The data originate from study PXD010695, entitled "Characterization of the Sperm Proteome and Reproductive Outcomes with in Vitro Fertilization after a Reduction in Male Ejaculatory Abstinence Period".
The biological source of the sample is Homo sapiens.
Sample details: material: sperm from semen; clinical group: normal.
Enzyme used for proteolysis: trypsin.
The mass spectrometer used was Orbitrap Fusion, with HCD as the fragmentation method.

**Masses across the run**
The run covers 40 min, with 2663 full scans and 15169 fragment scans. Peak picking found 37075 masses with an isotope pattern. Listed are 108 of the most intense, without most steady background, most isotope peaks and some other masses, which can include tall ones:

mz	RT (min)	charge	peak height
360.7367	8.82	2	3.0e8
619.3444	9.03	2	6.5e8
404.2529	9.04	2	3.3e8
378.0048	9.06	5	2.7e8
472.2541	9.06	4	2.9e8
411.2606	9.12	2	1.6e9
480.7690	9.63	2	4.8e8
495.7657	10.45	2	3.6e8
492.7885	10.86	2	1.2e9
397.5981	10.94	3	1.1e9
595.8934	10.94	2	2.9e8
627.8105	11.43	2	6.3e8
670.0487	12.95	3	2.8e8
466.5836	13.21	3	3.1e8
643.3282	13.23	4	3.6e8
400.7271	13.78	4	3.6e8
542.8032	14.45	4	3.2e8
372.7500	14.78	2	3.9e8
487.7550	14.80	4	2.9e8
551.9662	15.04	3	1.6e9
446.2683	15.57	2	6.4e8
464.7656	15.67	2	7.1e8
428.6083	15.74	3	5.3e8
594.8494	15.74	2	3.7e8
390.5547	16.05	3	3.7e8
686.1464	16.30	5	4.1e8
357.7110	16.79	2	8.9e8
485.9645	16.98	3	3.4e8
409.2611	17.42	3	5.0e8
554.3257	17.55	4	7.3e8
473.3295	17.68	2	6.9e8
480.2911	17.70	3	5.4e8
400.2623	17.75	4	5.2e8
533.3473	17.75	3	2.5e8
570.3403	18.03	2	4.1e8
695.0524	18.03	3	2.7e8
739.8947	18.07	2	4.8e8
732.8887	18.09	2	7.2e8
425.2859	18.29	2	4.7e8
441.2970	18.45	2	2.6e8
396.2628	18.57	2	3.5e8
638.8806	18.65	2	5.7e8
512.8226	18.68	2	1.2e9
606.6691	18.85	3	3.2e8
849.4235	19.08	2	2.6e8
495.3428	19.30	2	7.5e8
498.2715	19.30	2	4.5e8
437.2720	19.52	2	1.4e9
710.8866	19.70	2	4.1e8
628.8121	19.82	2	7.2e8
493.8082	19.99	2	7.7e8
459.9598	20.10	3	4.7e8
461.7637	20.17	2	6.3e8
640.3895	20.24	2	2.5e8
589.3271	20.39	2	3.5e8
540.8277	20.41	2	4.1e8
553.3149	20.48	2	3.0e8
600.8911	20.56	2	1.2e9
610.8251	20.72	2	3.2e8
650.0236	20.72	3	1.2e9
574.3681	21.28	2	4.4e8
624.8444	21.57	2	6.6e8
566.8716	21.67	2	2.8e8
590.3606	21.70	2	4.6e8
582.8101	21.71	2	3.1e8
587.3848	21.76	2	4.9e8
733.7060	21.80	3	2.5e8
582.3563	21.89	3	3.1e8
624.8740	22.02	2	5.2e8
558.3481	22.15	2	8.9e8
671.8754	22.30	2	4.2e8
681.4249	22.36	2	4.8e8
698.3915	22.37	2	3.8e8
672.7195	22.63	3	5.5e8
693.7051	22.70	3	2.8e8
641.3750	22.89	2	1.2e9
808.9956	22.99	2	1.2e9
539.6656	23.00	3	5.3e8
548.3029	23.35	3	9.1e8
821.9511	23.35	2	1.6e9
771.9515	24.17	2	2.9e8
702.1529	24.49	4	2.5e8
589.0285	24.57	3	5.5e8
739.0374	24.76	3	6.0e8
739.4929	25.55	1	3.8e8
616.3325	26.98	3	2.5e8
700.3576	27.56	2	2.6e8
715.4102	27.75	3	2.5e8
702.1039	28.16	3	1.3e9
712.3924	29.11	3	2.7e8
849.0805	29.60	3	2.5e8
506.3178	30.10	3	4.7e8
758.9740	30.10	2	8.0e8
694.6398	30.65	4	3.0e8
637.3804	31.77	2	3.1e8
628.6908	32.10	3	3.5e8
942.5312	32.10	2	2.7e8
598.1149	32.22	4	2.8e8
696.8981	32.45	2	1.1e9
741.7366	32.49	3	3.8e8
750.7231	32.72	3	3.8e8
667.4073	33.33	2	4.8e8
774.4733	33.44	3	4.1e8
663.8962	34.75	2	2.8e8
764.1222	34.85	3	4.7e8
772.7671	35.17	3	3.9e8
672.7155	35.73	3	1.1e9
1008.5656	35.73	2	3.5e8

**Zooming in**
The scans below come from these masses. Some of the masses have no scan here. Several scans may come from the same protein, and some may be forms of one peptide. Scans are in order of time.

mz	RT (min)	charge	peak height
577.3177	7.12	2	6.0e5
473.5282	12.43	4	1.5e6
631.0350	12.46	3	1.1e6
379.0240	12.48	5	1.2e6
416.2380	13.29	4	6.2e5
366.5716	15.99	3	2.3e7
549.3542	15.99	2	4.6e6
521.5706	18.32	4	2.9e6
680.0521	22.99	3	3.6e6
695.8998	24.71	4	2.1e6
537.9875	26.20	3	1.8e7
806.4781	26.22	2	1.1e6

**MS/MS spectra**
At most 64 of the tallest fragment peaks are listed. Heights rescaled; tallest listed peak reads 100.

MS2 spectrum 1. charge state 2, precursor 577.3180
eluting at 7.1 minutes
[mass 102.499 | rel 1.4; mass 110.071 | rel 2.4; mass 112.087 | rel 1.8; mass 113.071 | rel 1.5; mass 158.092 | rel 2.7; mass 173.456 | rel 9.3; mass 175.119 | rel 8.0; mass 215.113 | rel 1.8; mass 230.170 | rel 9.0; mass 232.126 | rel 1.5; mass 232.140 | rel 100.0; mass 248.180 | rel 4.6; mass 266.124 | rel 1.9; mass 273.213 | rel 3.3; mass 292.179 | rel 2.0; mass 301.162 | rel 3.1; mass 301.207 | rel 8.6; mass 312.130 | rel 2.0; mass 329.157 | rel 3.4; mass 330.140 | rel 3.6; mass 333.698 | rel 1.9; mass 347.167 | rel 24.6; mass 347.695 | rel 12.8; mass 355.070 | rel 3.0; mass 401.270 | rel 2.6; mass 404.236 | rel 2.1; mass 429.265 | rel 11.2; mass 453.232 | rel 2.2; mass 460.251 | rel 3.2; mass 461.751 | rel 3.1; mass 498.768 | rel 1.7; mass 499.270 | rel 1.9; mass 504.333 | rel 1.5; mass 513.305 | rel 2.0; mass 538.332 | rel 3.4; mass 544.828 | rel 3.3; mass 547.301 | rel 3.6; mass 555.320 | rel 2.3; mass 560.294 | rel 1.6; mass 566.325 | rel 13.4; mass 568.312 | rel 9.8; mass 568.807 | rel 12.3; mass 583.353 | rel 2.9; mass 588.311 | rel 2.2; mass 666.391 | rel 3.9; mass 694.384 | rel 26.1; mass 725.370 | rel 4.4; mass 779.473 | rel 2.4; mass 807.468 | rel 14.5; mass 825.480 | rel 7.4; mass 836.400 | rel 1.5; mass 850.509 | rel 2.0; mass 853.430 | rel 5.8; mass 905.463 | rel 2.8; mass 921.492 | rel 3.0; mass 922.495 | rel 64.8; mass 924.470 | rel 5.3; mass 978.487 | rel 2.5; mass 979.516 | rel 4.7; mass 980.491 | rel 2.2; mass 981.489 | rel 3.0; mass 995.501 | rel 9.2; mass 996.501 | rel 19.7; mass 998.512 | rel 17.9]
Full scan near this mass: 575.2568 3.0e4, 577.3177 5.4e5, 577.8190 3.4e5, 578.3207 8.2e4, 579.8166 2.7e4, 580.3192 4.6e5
Interpreted peaks:
| m/z | ion |
|---|---|
| 110.071 | immonium H |
| 112.087 | immonium R-NH3 |
| 158.092 | y1-NH3 |
| 175.119 | y1 |
| 215.113 | y2-NH3 |
| 230.170 | whole tag |
| 232.140 | y2 |
| 266.124 | int(QH) |
| 273.213 | a1 |
| 301.207 | b1 |
| 329.157 | y3-H2O |
| 330.140 | y3-NH3 |
| 347.167 | y3 |
| 347.695 | b4²⁺ |
| 401.270 | a2 |
| 404.236 | b5²⁺ |
| 429.265 | b2 |
| 460.251 | y4 |
| 461.751 | b6²⁺ |
| 538.332 | a3 |
| 566.325 | b3 |
| 568.312 | precursor-H2O²⁺ |
| 568.807 | precursor-NH3²⁺ |
| 588.311 | y5 |
| 666.391 | a4 |
| 694.384 | b4 |
| 725.370 | y6 |
| 779.473 | a5 |
| 807.468 | b5 |
| 836.400 | y7-NH3 |
| 853.430 | y7 |
| 905.463 | b6-NH3 |
| 922.495 | b6 |
| 979.516 | b7 |
Peptide call: (tmt)-AQHQIN(deam)GR
P(correct): 99%
Protein: Tektin-like protein 1 (TEKTL1, Q8IYK2)

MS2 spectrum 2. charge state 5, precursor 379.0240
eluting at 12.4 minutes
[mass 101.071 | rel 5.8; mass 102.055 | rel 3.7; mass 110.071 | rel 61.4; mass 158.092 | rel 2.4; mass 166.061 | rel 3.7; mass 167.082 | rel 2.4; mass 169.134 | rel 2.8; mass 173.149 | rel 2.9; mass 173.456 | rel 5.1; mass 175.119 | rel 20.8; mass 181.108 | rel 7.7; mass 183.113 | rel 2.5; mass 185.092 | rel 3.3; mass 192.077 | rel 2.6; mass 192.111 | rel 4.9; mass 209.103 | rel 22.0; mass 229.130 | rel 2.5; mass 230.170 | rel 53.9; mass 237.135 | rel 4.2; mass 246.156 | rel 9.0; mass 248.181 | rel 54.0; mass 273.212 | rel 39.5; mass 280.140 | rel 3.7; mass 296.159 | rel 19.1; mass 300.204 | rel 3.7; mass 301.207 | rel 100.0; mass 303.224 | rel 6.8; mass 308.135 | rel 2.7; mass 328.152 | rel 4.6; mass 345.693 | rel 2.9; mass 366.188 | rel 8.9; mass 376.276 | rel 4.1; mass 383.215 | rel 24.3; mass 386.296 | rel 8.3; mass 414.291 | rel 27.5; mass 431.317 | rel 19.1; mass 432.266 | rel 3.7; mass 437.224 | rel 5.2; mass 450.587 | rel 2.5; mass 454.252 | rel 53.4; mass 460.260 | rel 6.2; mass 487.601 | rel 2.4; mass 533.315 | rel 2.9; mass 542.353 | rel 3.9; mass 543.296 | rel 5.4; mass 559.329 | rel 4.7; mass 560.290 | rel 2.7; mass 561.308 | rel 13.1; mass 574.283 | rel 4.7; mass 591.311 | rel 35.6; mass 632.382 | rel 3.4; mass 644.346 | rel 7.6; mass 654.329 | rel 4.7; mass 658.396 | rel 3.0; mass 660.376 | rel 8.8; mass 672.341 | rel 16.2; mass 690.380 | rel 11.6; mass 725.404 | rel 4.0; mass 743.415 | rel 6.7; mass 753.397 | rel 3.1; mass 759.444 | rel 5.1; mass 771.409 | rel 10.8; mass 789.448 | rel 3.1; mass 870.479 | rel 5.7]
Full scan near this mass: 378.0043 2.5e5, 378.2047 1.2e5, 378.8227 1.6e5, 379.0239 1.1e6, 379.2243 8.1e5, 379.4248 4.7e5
Interpreted peaks:
| m/z | ion |
|---|---|
| 101.071 | immonium Q |
| 102.055 | immonium E |
| 110.071 | immonium H |
| 158.092 | y1-NH3 |
| 175.119 | y1 |
| 181.108 | int(HA-CO) |
| 192.111 | y3²⁺ |
| 209.103 | int(HA) |
| 229.130 | y2-NH3 |
| 230.170 | whole tag |
| 237.135 | int(VH) |
| 246.156 | y2 |
| 273.212 | a1 |
| 280.140 | int(AHA) |
| 296.159 | y5²⁺ |
| 301.207 | b1 |
| 345.693 | y6²⁺ |
| 366.188 | y3-NH3 |
| 383.215 | y3 |
| 437.224 | y4-NH3 |
| 454.252 | y4 |
| 574.283 | y5-NH3 |
| 591.311 | y5 |
| 690.380 | y6 |
| 789.448 | y7 |
Peptide call: (tmt)-ARALQTTEVVHAHAR as its M+2 isotope
P(correct): 90%
Protein: Tektin-like protein 1 (TEKTL1, Q8IYK2)

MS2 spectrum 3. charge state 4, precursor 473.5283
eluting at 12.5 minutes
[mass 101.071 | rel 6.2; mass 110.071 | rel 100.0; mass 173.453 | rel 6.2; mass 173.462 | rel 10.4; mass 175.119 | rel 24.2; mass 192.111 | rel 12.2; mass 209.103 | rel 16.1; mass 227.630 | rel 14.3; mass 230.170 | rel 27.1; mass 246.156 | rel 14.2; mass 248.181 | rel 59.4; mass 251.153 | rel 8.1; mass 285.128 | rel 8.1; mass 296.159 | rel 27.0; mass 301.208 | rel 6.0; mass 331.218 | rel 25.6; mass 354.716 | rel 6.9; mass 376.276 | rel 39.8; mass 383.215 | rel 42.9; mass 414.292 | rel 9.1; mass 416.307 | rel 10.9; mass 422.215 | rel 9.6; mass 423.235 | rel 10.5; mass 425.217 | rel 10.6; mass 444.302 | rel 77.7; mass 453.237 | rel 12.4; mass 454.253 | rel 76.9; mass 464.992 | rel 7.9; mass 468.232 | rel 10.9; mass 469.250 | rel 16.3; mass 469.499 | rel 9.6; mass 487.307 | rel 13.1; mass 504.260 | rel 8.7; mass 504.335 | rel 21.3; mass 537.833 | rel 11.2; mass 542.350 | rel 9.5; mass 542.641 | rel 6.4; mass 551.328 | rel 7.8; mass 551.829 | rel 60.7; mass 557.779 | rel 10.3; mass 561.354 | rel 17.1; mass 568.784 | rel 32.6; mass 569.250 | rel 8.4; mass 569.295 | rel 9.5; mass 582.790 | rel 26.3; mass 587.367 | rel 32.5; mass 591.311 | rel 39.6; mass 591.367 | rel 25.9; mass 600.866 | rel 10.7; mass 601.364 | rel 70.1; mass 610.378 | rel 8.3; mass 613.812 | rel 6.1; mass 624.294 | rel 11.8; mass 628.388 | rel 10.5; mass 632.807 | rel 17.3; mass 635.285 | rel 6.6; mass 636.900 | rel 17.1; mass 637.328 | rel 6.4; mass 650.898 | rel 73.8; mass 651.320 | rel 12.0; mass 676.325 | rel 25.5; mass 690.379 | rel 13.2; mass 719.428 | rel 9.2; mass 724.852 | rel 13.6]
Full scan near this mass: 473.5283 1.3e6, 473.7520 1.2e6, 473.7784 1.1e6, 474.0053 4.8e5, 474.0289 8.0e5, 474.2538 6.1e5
Interpreted peaks:
| m/z | ion |
|---|---|
| 101.071 | immonium Q |
| 110.071 | immonium H |
| 175.119 | y1 |
| 192.111 | y3²⁺ |
| 227.630 | y4²⁺ |
| 230.170 | whole tag |
| 246.156 | y2 |
| 296.159 | y5²⁺ |
| 301.208 | b1 |
| 383.215 | y3 |
| 454.253 | y4 |
| 591.311 | y5 |
| 690.379 | y6 |
Peptide call: (tmt)-ARALQTTEVVHAHAR as its M+2 isotope
P(correct): 90%
Protein: Tektin-like protein 1 (TEKTL1, Q8IYK2)

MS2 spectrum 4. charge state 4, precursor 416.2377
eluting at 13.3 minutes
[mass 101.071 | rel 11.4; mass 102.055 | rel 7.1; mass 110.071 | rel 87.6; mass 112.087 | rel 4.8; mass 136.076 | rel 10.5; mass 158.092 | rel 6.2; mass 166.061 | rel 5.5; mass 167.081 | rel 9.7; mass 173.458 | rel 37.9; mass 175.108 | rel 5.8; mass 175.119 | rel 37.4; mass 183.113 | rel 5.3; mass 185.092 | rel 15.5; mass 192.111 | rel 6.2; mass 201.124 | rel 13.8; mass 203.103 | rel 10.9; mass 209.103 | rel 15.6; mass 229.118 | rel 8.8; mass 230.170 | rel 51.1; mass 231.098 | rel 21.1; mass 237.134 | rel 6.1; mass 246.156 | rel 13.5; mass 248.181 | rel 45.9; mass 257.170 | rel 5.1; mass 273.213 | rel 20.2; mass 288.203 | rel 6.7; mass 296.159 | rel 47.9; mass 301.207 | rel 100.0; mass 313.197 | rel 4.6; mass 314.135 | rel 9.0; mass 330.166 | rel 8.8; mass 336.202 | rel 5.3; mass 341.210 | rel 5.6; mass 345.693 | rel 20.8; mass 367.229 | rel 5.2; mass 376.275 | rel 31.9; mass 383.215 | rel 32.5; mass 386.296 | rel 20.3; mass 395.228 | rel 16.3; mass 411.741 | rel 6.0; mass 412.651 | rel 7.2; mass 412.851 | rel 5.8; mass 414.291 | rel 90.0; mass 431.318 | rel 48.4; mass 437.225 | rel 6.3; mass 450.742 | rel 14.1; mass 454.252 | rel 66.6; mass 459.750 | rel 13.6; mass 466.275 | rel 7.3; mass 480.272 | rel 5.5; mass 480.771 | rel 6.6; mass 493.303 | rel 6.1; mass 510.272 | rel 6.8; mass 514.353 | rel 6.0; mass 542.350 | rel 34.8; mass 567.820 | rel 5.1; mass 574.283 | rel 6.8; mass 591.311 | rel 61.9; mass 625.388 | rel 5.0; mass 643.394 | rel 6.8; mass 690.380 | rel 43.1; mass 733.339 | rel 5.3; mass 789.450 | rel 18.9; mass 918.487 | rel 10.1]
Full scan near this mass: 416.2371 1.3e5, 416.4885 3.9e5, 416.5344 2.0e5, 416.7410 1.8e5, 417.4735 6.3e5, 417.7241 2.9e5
Interpreted peaks:
| m/z | ion |
|---|---|
| 101.071 | immonium Q |
| 102.055 | immonium E |
| 110.071 | immonium H |
| 112.087 | immonium R-NH3 |
| 158.092 | y1-NH3 |
| 175.108 | int(TT-CO) |
| 175.119 | y1 |
| 185.092 | int(TT-H2O) |
| 192.111 | y3²⁺ |
| 201.124 | int(EV-CO) |
| 203.103 | int(TT) |
| 209.103 | int(HA) |
| 229.118 | int(EV) |
| 230.170 | whole tag |
| 231.098 | int(TE) |
| 237.134 | int(VH) |
| 246.156 | y2 |
| 273.213 | a1 |
| 296.159 | y5²⁺ |
| 301.207 | b1 |
| 330.166 | int(TEV) |
| 336.202 | int(VVH) |
| 345.693 | y6²⁺ |
| 383.215 | y3 |
| 386.296 | a2 |
| 395.228 | y7²⁺ |
| 414.291 | b2 |
| 437.225 | y4-NH3 |
| 450.742 | y8-H2O²⁺ |
| 454.252 | y4 |
| 459.750 | y8²⁺ |
| 510.272 | y9²⁺ |
| 514.353 | a3 |
| 542.350 | b3 |
| 574.283 | y5-NH3 |
| 591.311 | y5 |
| 625.388 | b4-H2O |
| 643.394 | b4 |
| 690.380 | y6 |
| 789.450 | y7 |
| 918.487 | y8 |
Peptide call: (tmt)-ALQTTEVVHAHAR
P(correct): 99%
Protein: Tektin-like protein 1 (TEKTL1, Q8IYK2)

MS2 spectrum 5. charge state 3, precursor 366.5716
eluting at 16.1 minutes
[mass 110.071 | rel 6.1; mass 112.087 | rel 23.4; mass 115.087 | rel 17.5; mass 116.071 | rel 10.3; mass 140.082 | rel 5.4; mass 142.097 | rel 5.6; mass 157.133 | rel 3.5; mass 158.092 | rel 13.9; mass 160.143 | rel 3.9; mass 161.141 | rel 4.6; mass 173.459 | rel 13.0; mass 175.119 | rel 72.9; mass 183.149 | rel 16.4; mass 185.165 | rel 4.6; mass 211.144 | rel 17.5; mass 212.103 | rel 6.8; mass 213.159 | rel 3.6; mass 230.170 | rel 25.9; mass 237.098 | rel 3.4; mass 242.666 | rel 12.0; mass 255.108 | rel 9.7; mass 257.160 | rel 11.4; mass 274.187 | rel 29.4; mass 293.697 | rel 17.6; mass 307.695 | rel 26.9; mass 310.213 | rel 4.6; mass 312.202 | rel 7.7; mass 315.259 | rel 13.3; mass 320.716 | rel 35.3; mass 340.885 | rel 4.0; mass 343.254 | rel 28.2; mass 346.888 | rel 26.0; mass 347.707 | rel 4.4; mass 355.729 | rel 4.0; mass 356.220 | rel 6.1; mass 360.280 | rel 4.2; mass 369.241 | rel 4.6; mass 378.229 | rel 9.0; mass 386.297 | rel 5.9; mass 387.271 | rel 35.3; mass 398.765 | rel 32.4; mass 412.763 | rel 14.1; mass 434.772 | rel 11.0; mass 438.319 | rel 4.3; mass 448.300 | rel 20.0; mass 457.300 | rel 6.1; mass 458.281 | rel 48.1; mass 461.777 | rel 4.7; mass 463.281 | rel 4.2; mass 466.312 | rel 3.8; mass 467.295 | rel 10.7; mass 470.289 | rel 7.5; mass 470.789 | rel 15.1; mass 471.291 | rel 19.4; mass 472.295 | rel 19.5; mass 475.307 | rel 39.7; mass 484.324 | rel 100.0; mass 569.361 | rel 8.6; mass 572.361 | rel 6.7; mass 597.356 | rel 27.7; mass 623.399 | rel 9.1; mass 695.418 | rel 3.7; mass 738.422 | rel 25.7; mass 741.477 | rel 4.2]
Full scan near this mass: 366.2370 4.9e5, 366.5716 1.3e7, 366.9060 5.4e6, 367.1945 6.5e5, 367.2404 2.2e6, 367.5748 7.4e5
Interpreted peaks:
| m/z | ion |
|---|---|
| 112.087 | immonium R-NH3 |
| 158.092 | y1-NH3 |
| 175.119 | y1 |
| 183.149 | int(PL-CO) |
| 185.165 | int(LV-CO) |
| 211.144 | int(PL) |
| 213.159 | int(LV) |
| 230.170 | whole tag |
| 242.666 | y4²⁺ |
| 257.160 | y2-NH3 |
| 274.187 | y2 |
| 307.695 | b3²⁺ |
| 310.213 | int(PLV) |
| 312.202 | y5-NH3²⁺ |
| 315.259 | a1 |
| 320.716 | y5²⁺ |
| 343.254 | b1 |
| 347.707 | b4-NH3²⁺ |
| 356.220 | b4²⁺ |
| 378.229 | y6²⁺ |
| 387.271 | y3 |
| 412.763 | b5²⁺ |
| 458.281 | b2 |
| 466.312 | y4-H2O |
| 467.295 | y4-NH3 |
| 484.324 | y4 |
| 597.356 | b3-NH3 |
| 623.399 | y5-NH3 |
| 738.422 | y6-NH3 |
Peptide call: (tmt)-LDRPLVR
P(correct): 99%
Protein: Tektin-like protein 1 (TEKTL1, Q8IYK2)

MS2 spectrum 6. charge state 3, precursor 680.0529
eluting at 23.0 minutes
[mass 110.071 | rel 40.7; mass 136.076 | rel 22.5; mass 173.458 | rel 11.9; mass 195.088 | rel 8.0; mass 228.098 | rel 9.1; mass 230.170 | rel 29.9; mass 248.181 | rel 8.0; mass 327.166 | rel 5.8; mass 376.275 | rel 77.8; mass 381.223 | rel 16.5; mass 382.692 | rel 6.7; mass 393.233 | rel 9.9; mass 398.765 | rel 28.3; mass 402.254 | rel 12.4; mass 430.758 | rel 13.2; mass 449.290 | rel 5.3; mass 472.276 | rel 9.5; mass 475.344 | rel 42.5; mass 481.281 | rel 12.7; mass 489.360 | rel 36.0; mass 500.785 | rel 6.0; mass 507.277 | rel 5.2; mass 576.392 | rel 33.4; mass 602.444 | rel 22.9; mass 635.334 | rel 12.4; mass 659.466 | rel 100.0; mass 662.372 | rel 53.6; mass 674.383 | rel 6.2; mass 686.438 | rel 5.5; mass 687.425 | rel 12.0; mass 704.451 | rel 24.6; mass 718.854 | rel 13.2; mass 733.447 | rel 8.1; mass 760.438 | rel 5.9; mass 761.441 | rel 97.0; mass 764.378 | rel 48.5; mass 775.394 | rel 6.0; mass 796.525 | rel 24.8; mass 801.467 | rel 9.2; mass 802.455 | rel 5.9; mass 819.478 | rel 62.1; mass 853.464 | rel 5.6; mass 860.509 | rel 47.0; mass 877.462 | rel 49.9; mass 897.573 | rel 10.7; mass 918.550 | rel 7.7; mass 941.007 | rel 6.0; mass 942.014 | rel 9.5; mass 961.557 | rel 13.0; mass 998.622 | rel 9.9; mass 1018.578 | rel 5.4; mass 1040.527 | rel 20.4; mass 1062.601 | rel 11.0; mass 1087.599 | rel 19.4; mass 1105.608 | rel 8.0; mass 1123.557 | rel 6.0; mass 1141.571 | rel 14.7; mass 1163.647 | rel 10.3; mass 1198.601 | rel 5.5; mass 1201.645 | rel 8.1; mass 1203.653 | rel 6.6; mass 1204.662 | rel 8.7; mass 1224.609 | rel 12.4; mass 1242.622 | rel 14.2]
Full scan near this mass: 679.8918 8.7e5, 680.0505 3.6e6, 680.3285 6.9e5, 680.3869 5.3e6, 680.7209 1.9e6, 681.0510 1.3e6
Interpreted peaks:
| m/z | ion |
|---|---|
| 110.071 | immonium H |
| 136.076 | immonium Y |
| 195.088 | int(HG) |
| 230.170 | whole tag |
| 376.275 | y1 |
| 393.233 | b1 |
| 398.765 | y5²⁺ |
| 449.290 | y6²⁺ |
| 489.360 | y2 |
| 507.277 | b2 |
| 602.444 | y3 |
| 635.334 | b3 |
| 659.466 | y4 |
| 718.854 | b10²⁺ |
| 764.378 | b4 |
| 775.394 | b11²⁺ |
| 796.525 | y5 |
| 877.462 | b5 |
| 897.573 | y6 |
| 998.622 | y7 |
| 1040.527 | b6 |
| 1123.557 | b7-H2O |
| 1141.571 | b7 |
| 1224.609 | b8-H2O |
| 1242.622 | b8 |
Peptide call: (tmt)-YNQELYTTHGLIK(tmt)
P(correct): 99%
Protein: Tektin-like protein 1 (TEKTL1, Q8IYK2)

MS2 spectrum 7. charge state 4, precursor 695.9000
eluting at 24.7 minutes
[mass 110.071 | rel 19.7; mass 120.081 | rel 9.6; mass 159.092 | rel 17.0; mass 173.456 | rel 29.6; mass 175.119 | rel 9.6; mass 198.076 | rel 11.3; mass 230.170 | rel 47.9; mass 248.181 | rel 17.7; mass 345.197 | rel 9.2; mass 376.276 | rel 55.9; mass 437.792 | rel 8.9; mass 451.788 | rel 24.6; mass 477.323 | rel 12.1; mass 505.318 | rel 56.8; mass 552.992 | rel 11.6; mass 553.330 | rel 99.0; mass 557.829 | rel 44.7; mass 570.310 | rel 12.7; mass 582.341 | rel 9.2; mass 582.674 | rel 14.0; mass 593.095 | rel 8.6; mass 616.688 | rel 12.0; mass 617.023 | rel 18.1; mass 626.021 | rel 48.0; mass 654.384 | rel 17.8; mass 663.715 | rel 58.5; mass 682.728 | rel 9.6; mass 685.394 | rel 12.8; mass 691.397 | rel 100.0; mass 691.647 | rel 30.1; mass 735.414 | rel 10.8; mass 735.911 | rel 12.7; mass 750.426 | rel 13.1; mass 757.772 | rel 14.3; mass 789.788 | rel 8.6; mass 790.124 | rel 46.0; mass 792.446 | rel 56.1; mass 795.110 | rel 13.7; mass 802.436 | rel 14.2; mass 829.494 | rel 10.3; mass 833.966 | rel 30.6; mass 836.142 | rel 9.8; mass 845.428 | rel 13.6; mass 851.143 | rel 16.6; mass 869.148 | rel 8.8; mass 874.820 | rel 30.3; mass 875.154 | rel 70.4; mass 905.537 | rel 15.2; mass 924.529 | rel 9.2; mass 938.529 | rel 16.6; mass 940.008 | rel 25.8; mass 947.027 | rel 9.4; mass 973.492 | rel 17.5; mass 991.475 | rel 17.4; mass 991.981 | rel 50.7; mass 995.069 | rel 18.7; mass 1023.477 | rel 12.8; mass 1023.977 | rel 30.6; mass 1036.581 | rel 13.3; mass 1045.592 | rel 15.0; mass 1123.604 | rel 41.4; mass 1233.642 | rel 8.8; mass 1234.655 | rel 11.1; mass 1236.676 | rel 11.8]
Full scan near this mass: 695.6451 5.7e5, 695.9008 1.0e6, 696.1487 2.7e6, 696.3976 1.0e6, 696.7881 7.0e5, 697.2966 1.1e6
Interpreted peaks:
| m/z | ion |
|---|---|
| 159.092 | immonium W |
| 230.170 | whole tag |
| 376.276 | y1 |
| 451.788 | b4²⁺ |
| 505.318 | y2 |
| 553.330 | b9³⁺ |
| 557.829 | b6²⁺ |
| 582.341 | b10³⁺ |
| 582.674 | b10³⁺ iso1 |
| 626.021 | b11³⁺ |
| 663.715 | b12³⁺ |
| 691.397 | y3 |
| 691.647 | precursor-NH3⁴⁺ |
| 792.446 | y4 |
| 802.436 | b15³⁺ |
| 829.494 | b9²⁺ |
| 833.966 | y10²⁺ |
| 905.537 | y5 |
| 938.529 | b11²⁺ |
| 940.008 | y12²⁺ |
| 995.069 | b12²⁺ |
| 1045.592 | b13²⁺ |
| 1123.604 | y7 |
Peptide call: (tmt)-SEK(tmt)VPDK(tmt)ADSMLTWEK(tmt)
P(correct): 99%
Protein: Tektin-like protein 1 (TEKTL1, Q8IYK2)

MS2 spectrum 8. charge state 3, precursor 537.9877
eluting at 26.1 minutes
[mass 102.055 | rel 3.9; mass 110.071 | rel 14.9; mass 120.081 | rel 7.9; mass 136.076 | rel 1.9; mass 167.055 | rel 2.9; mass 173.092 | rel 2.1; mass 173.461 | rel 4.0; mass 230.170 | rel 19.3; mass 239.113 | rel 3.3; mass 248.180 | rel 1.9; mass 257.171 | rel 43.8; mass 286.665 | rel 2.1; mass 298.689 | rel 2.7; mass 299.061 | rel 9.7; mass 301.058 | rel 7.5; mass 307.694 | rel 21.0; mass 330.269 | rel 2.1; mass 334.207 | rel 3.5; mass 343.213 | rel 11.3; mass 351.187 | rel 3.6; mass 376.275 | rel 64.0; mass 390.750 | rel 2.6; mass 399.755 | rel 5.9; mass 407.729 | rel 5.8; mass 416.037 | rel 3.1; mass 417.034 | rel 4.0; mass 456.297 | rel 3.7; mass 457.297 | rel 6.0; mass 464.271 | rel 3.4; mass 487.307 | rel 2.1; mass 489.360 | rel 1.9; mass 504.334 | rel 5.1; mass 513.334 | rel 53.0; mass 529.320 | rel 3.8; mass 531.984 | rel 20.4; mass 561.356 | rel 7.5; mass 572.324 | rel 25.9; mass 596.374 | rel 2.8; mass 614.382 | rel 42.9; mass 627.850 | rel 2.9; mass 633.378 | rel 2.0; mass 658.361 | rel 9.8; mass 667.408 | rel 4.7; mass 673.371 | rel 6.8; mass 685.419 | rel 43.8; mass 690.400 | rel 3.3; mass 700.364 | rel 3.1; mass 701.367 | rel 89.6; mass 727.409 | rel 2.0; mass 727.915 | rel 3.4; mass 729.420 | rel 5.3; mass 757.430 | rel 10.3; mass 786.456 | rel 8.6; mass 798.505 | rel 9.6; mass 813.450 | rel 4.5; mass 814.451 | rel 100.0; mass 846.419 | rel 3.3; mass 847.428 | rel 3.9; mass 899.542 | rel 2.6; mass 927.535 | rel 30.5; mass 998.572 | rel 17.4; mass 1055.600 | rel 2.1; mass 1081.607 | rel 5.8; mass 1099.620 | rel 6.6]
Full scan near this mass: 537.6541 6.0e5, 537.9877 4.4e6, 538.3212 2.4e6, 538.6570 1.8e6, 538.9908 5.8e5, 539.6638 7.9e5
Interpreted peaks:
| m/z | ion |
|---|---|
| 102.055 | immonium E |
| 110.071 | immonium H |
| 173.092 | int(AT) |
| 230.170 | whole tag |
| 239.113 | int(TH) |
| 257.171 | y2²⁺ |
| 298.689 | y3-H2O²⁺ |
| 307.694 | y3²⁺ |
| 334.207 | y4-H2O²⁺ |
| 343.213 | y4²⁺ |
| 376.275 | y1 |
| 390.750 | y5-H2O²⁺ |
| 399.755 | y5²⁺ |
| 456.297 | y6²⁺ |
| 457.297 | b2 |
| 513.334 | y2 |
| 531.984 | precursor-H2O³⁺ |
| 572.324 | b3 |
| 596.374 | y3-H2O |
| 614.382 | y3 |
| 667.408 | y4-H2O |
| 673.371 | a4 |
| 685.419 | y4 |
| 701.367 | b4 |
| 786.456 | a5 |
| 798.505 | y5 |
| 814.451 | b5 |
| 899.542 | a6 |
| 927.535 | b6 |
| 998.572 | b7 |
| 1081.607 | b8-H2O |
| 1099.620 | b8 |
Peptide call: (tmt)-NLDELLATHK(tmt)
P(correct): 99%
Protein: Tektin-like protein 1 (TEKTL1, Q8IYK2)

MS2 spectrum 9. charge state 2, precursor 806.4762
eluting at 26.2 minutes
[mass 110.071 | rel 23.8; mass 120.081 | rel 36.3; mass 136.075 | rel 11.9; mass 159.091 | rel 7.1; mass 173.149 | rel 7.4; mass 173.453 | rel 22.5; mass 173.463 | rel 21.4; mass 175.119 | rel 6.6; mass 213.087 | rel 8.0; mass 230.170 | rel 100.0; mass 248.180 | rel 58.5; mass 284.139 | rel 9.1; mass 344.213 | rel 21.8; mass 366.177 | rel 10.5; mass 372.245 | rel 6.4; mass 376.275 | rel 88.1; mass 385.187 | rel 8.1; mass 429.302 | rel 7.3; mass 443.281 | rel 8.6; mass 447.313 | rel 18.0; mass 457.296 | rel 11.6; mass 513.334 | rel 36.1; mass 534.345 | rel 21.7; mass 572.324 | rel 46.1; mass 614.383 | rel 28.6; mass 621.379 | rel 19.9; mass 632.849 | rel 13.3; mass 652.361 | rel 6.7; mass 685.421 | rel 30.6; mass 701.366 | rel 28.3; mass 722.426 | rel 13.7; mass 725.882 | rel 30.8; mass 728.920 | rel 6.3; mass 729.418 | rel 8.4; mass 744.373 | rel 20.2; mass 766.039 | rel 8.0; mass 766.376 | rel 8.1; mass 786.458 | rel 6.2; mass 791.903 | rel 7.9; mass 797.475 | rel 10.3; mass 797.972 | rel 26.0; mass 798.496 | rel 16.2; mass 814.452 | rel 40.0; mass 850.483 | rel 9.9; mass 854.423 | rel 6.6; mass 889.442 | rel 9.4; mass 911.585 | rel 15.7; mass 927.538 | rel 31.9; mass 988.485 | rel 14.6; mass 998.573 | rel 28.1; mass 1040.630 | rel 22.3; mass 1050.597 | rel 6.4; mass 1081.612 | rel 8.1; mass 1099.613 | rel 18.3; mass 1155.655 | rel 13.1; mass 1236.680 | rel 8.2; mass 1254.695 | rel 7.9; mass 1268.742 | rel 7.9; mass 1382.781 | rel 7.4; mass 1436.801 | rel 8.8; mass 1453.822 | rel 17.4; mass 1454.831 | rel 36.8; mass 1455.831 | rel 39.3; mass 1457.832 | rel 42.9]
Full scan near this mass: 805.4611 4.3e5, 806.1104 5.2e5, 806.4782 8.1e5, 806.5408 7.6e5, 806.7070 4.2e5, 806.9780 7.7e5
The same neutral mass as scan 8, in a different charge state and at about the same time. Shared peaks include scan 8's b6, b7, b8, y1, y2, y3, y4 and y5.
Interpreted peaks:
| m/z | ion |
|---|---|
| 110.071 | immonium H |
| 230.170 | whole tag |
| 344.213 | b1 |
| 376.275 | y1 |
| 429.302 | a2 |
| 457.296 | b2 |
| 513.334 | y2 |
| 572.324 | b3 |
| 614.383 | y3 |
| 685.421 | y4 |
| 701.366 | b4 |
| 786.458 | a5 |
| 797.475 | precursor-H2O²⁺ |
| 798.496 | y5 |
| 814.452 | b5 |
| 911.585 | y6 |
| 927.538 | b6 |
| 998.573 | b7 |
| 1040.630 | y7 |
| 1081.612 | b8-H2O |
| 1099.613 | b8 |
| 1155.655 | y8 |
| 1236.680 | b9 |
| 1268.742 | y9 |
Peptide call: (tmt)-NLDELLATHK(tmt)
P(correct): 99%
Protein: Tektin-like protein 1 (TEKTL1, Q8IYK2)

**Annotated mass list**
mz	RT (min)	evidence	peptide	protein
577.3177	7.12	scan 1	(tmt)-AQHQIN(deam)GR	TEKTL1
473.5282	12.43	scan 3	(tmt)-ARALQTTEVVHAHAR as its M+2 isotope	TEKTL1
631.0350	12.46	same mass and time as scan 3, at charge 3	(tmt)-ARALQTTEVVHAHAR as its M+2 isotope	TEKTL1
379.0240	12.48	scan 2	(tmt)-ARALQTTEVVHAHAR as its M+2 isotope	TEKTL1
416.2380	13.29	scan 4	(tmt)-ALQTTEVVHAHAR	TEKTL1
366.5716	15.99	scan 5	(tmt)-LDRPLVR	TEKTL1
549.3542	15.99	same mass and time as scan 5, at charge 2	(tmt)-LDRPLVR	TEKTL1
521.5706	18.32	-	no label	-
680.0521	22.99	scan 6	(tmt)-YNQELYTTHGLIK(tmt)	TEKTL1
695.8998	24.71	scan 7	(tmt)-SEK(tmt)VPDK(tmt)ADSMLTWEK(tmt)	TEKTL1
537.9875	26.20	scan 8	(tmt)-NLDELLATHK(tmt)	TEKTL1
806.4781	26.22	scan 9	(tmt)-NLDELLATHK(tmt)	TEKTL1

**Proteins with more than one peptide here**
- Scans 1, 2, 3, 4, 5, 6, 7, 8 and 9: 7 peptides of Tektin-like protein 1 (TEKTL1, Q8IYK2). These scans cover residues 117-131, 143-150, 188-203, 367-379, 393-399 and 432-441 of its 499 residues.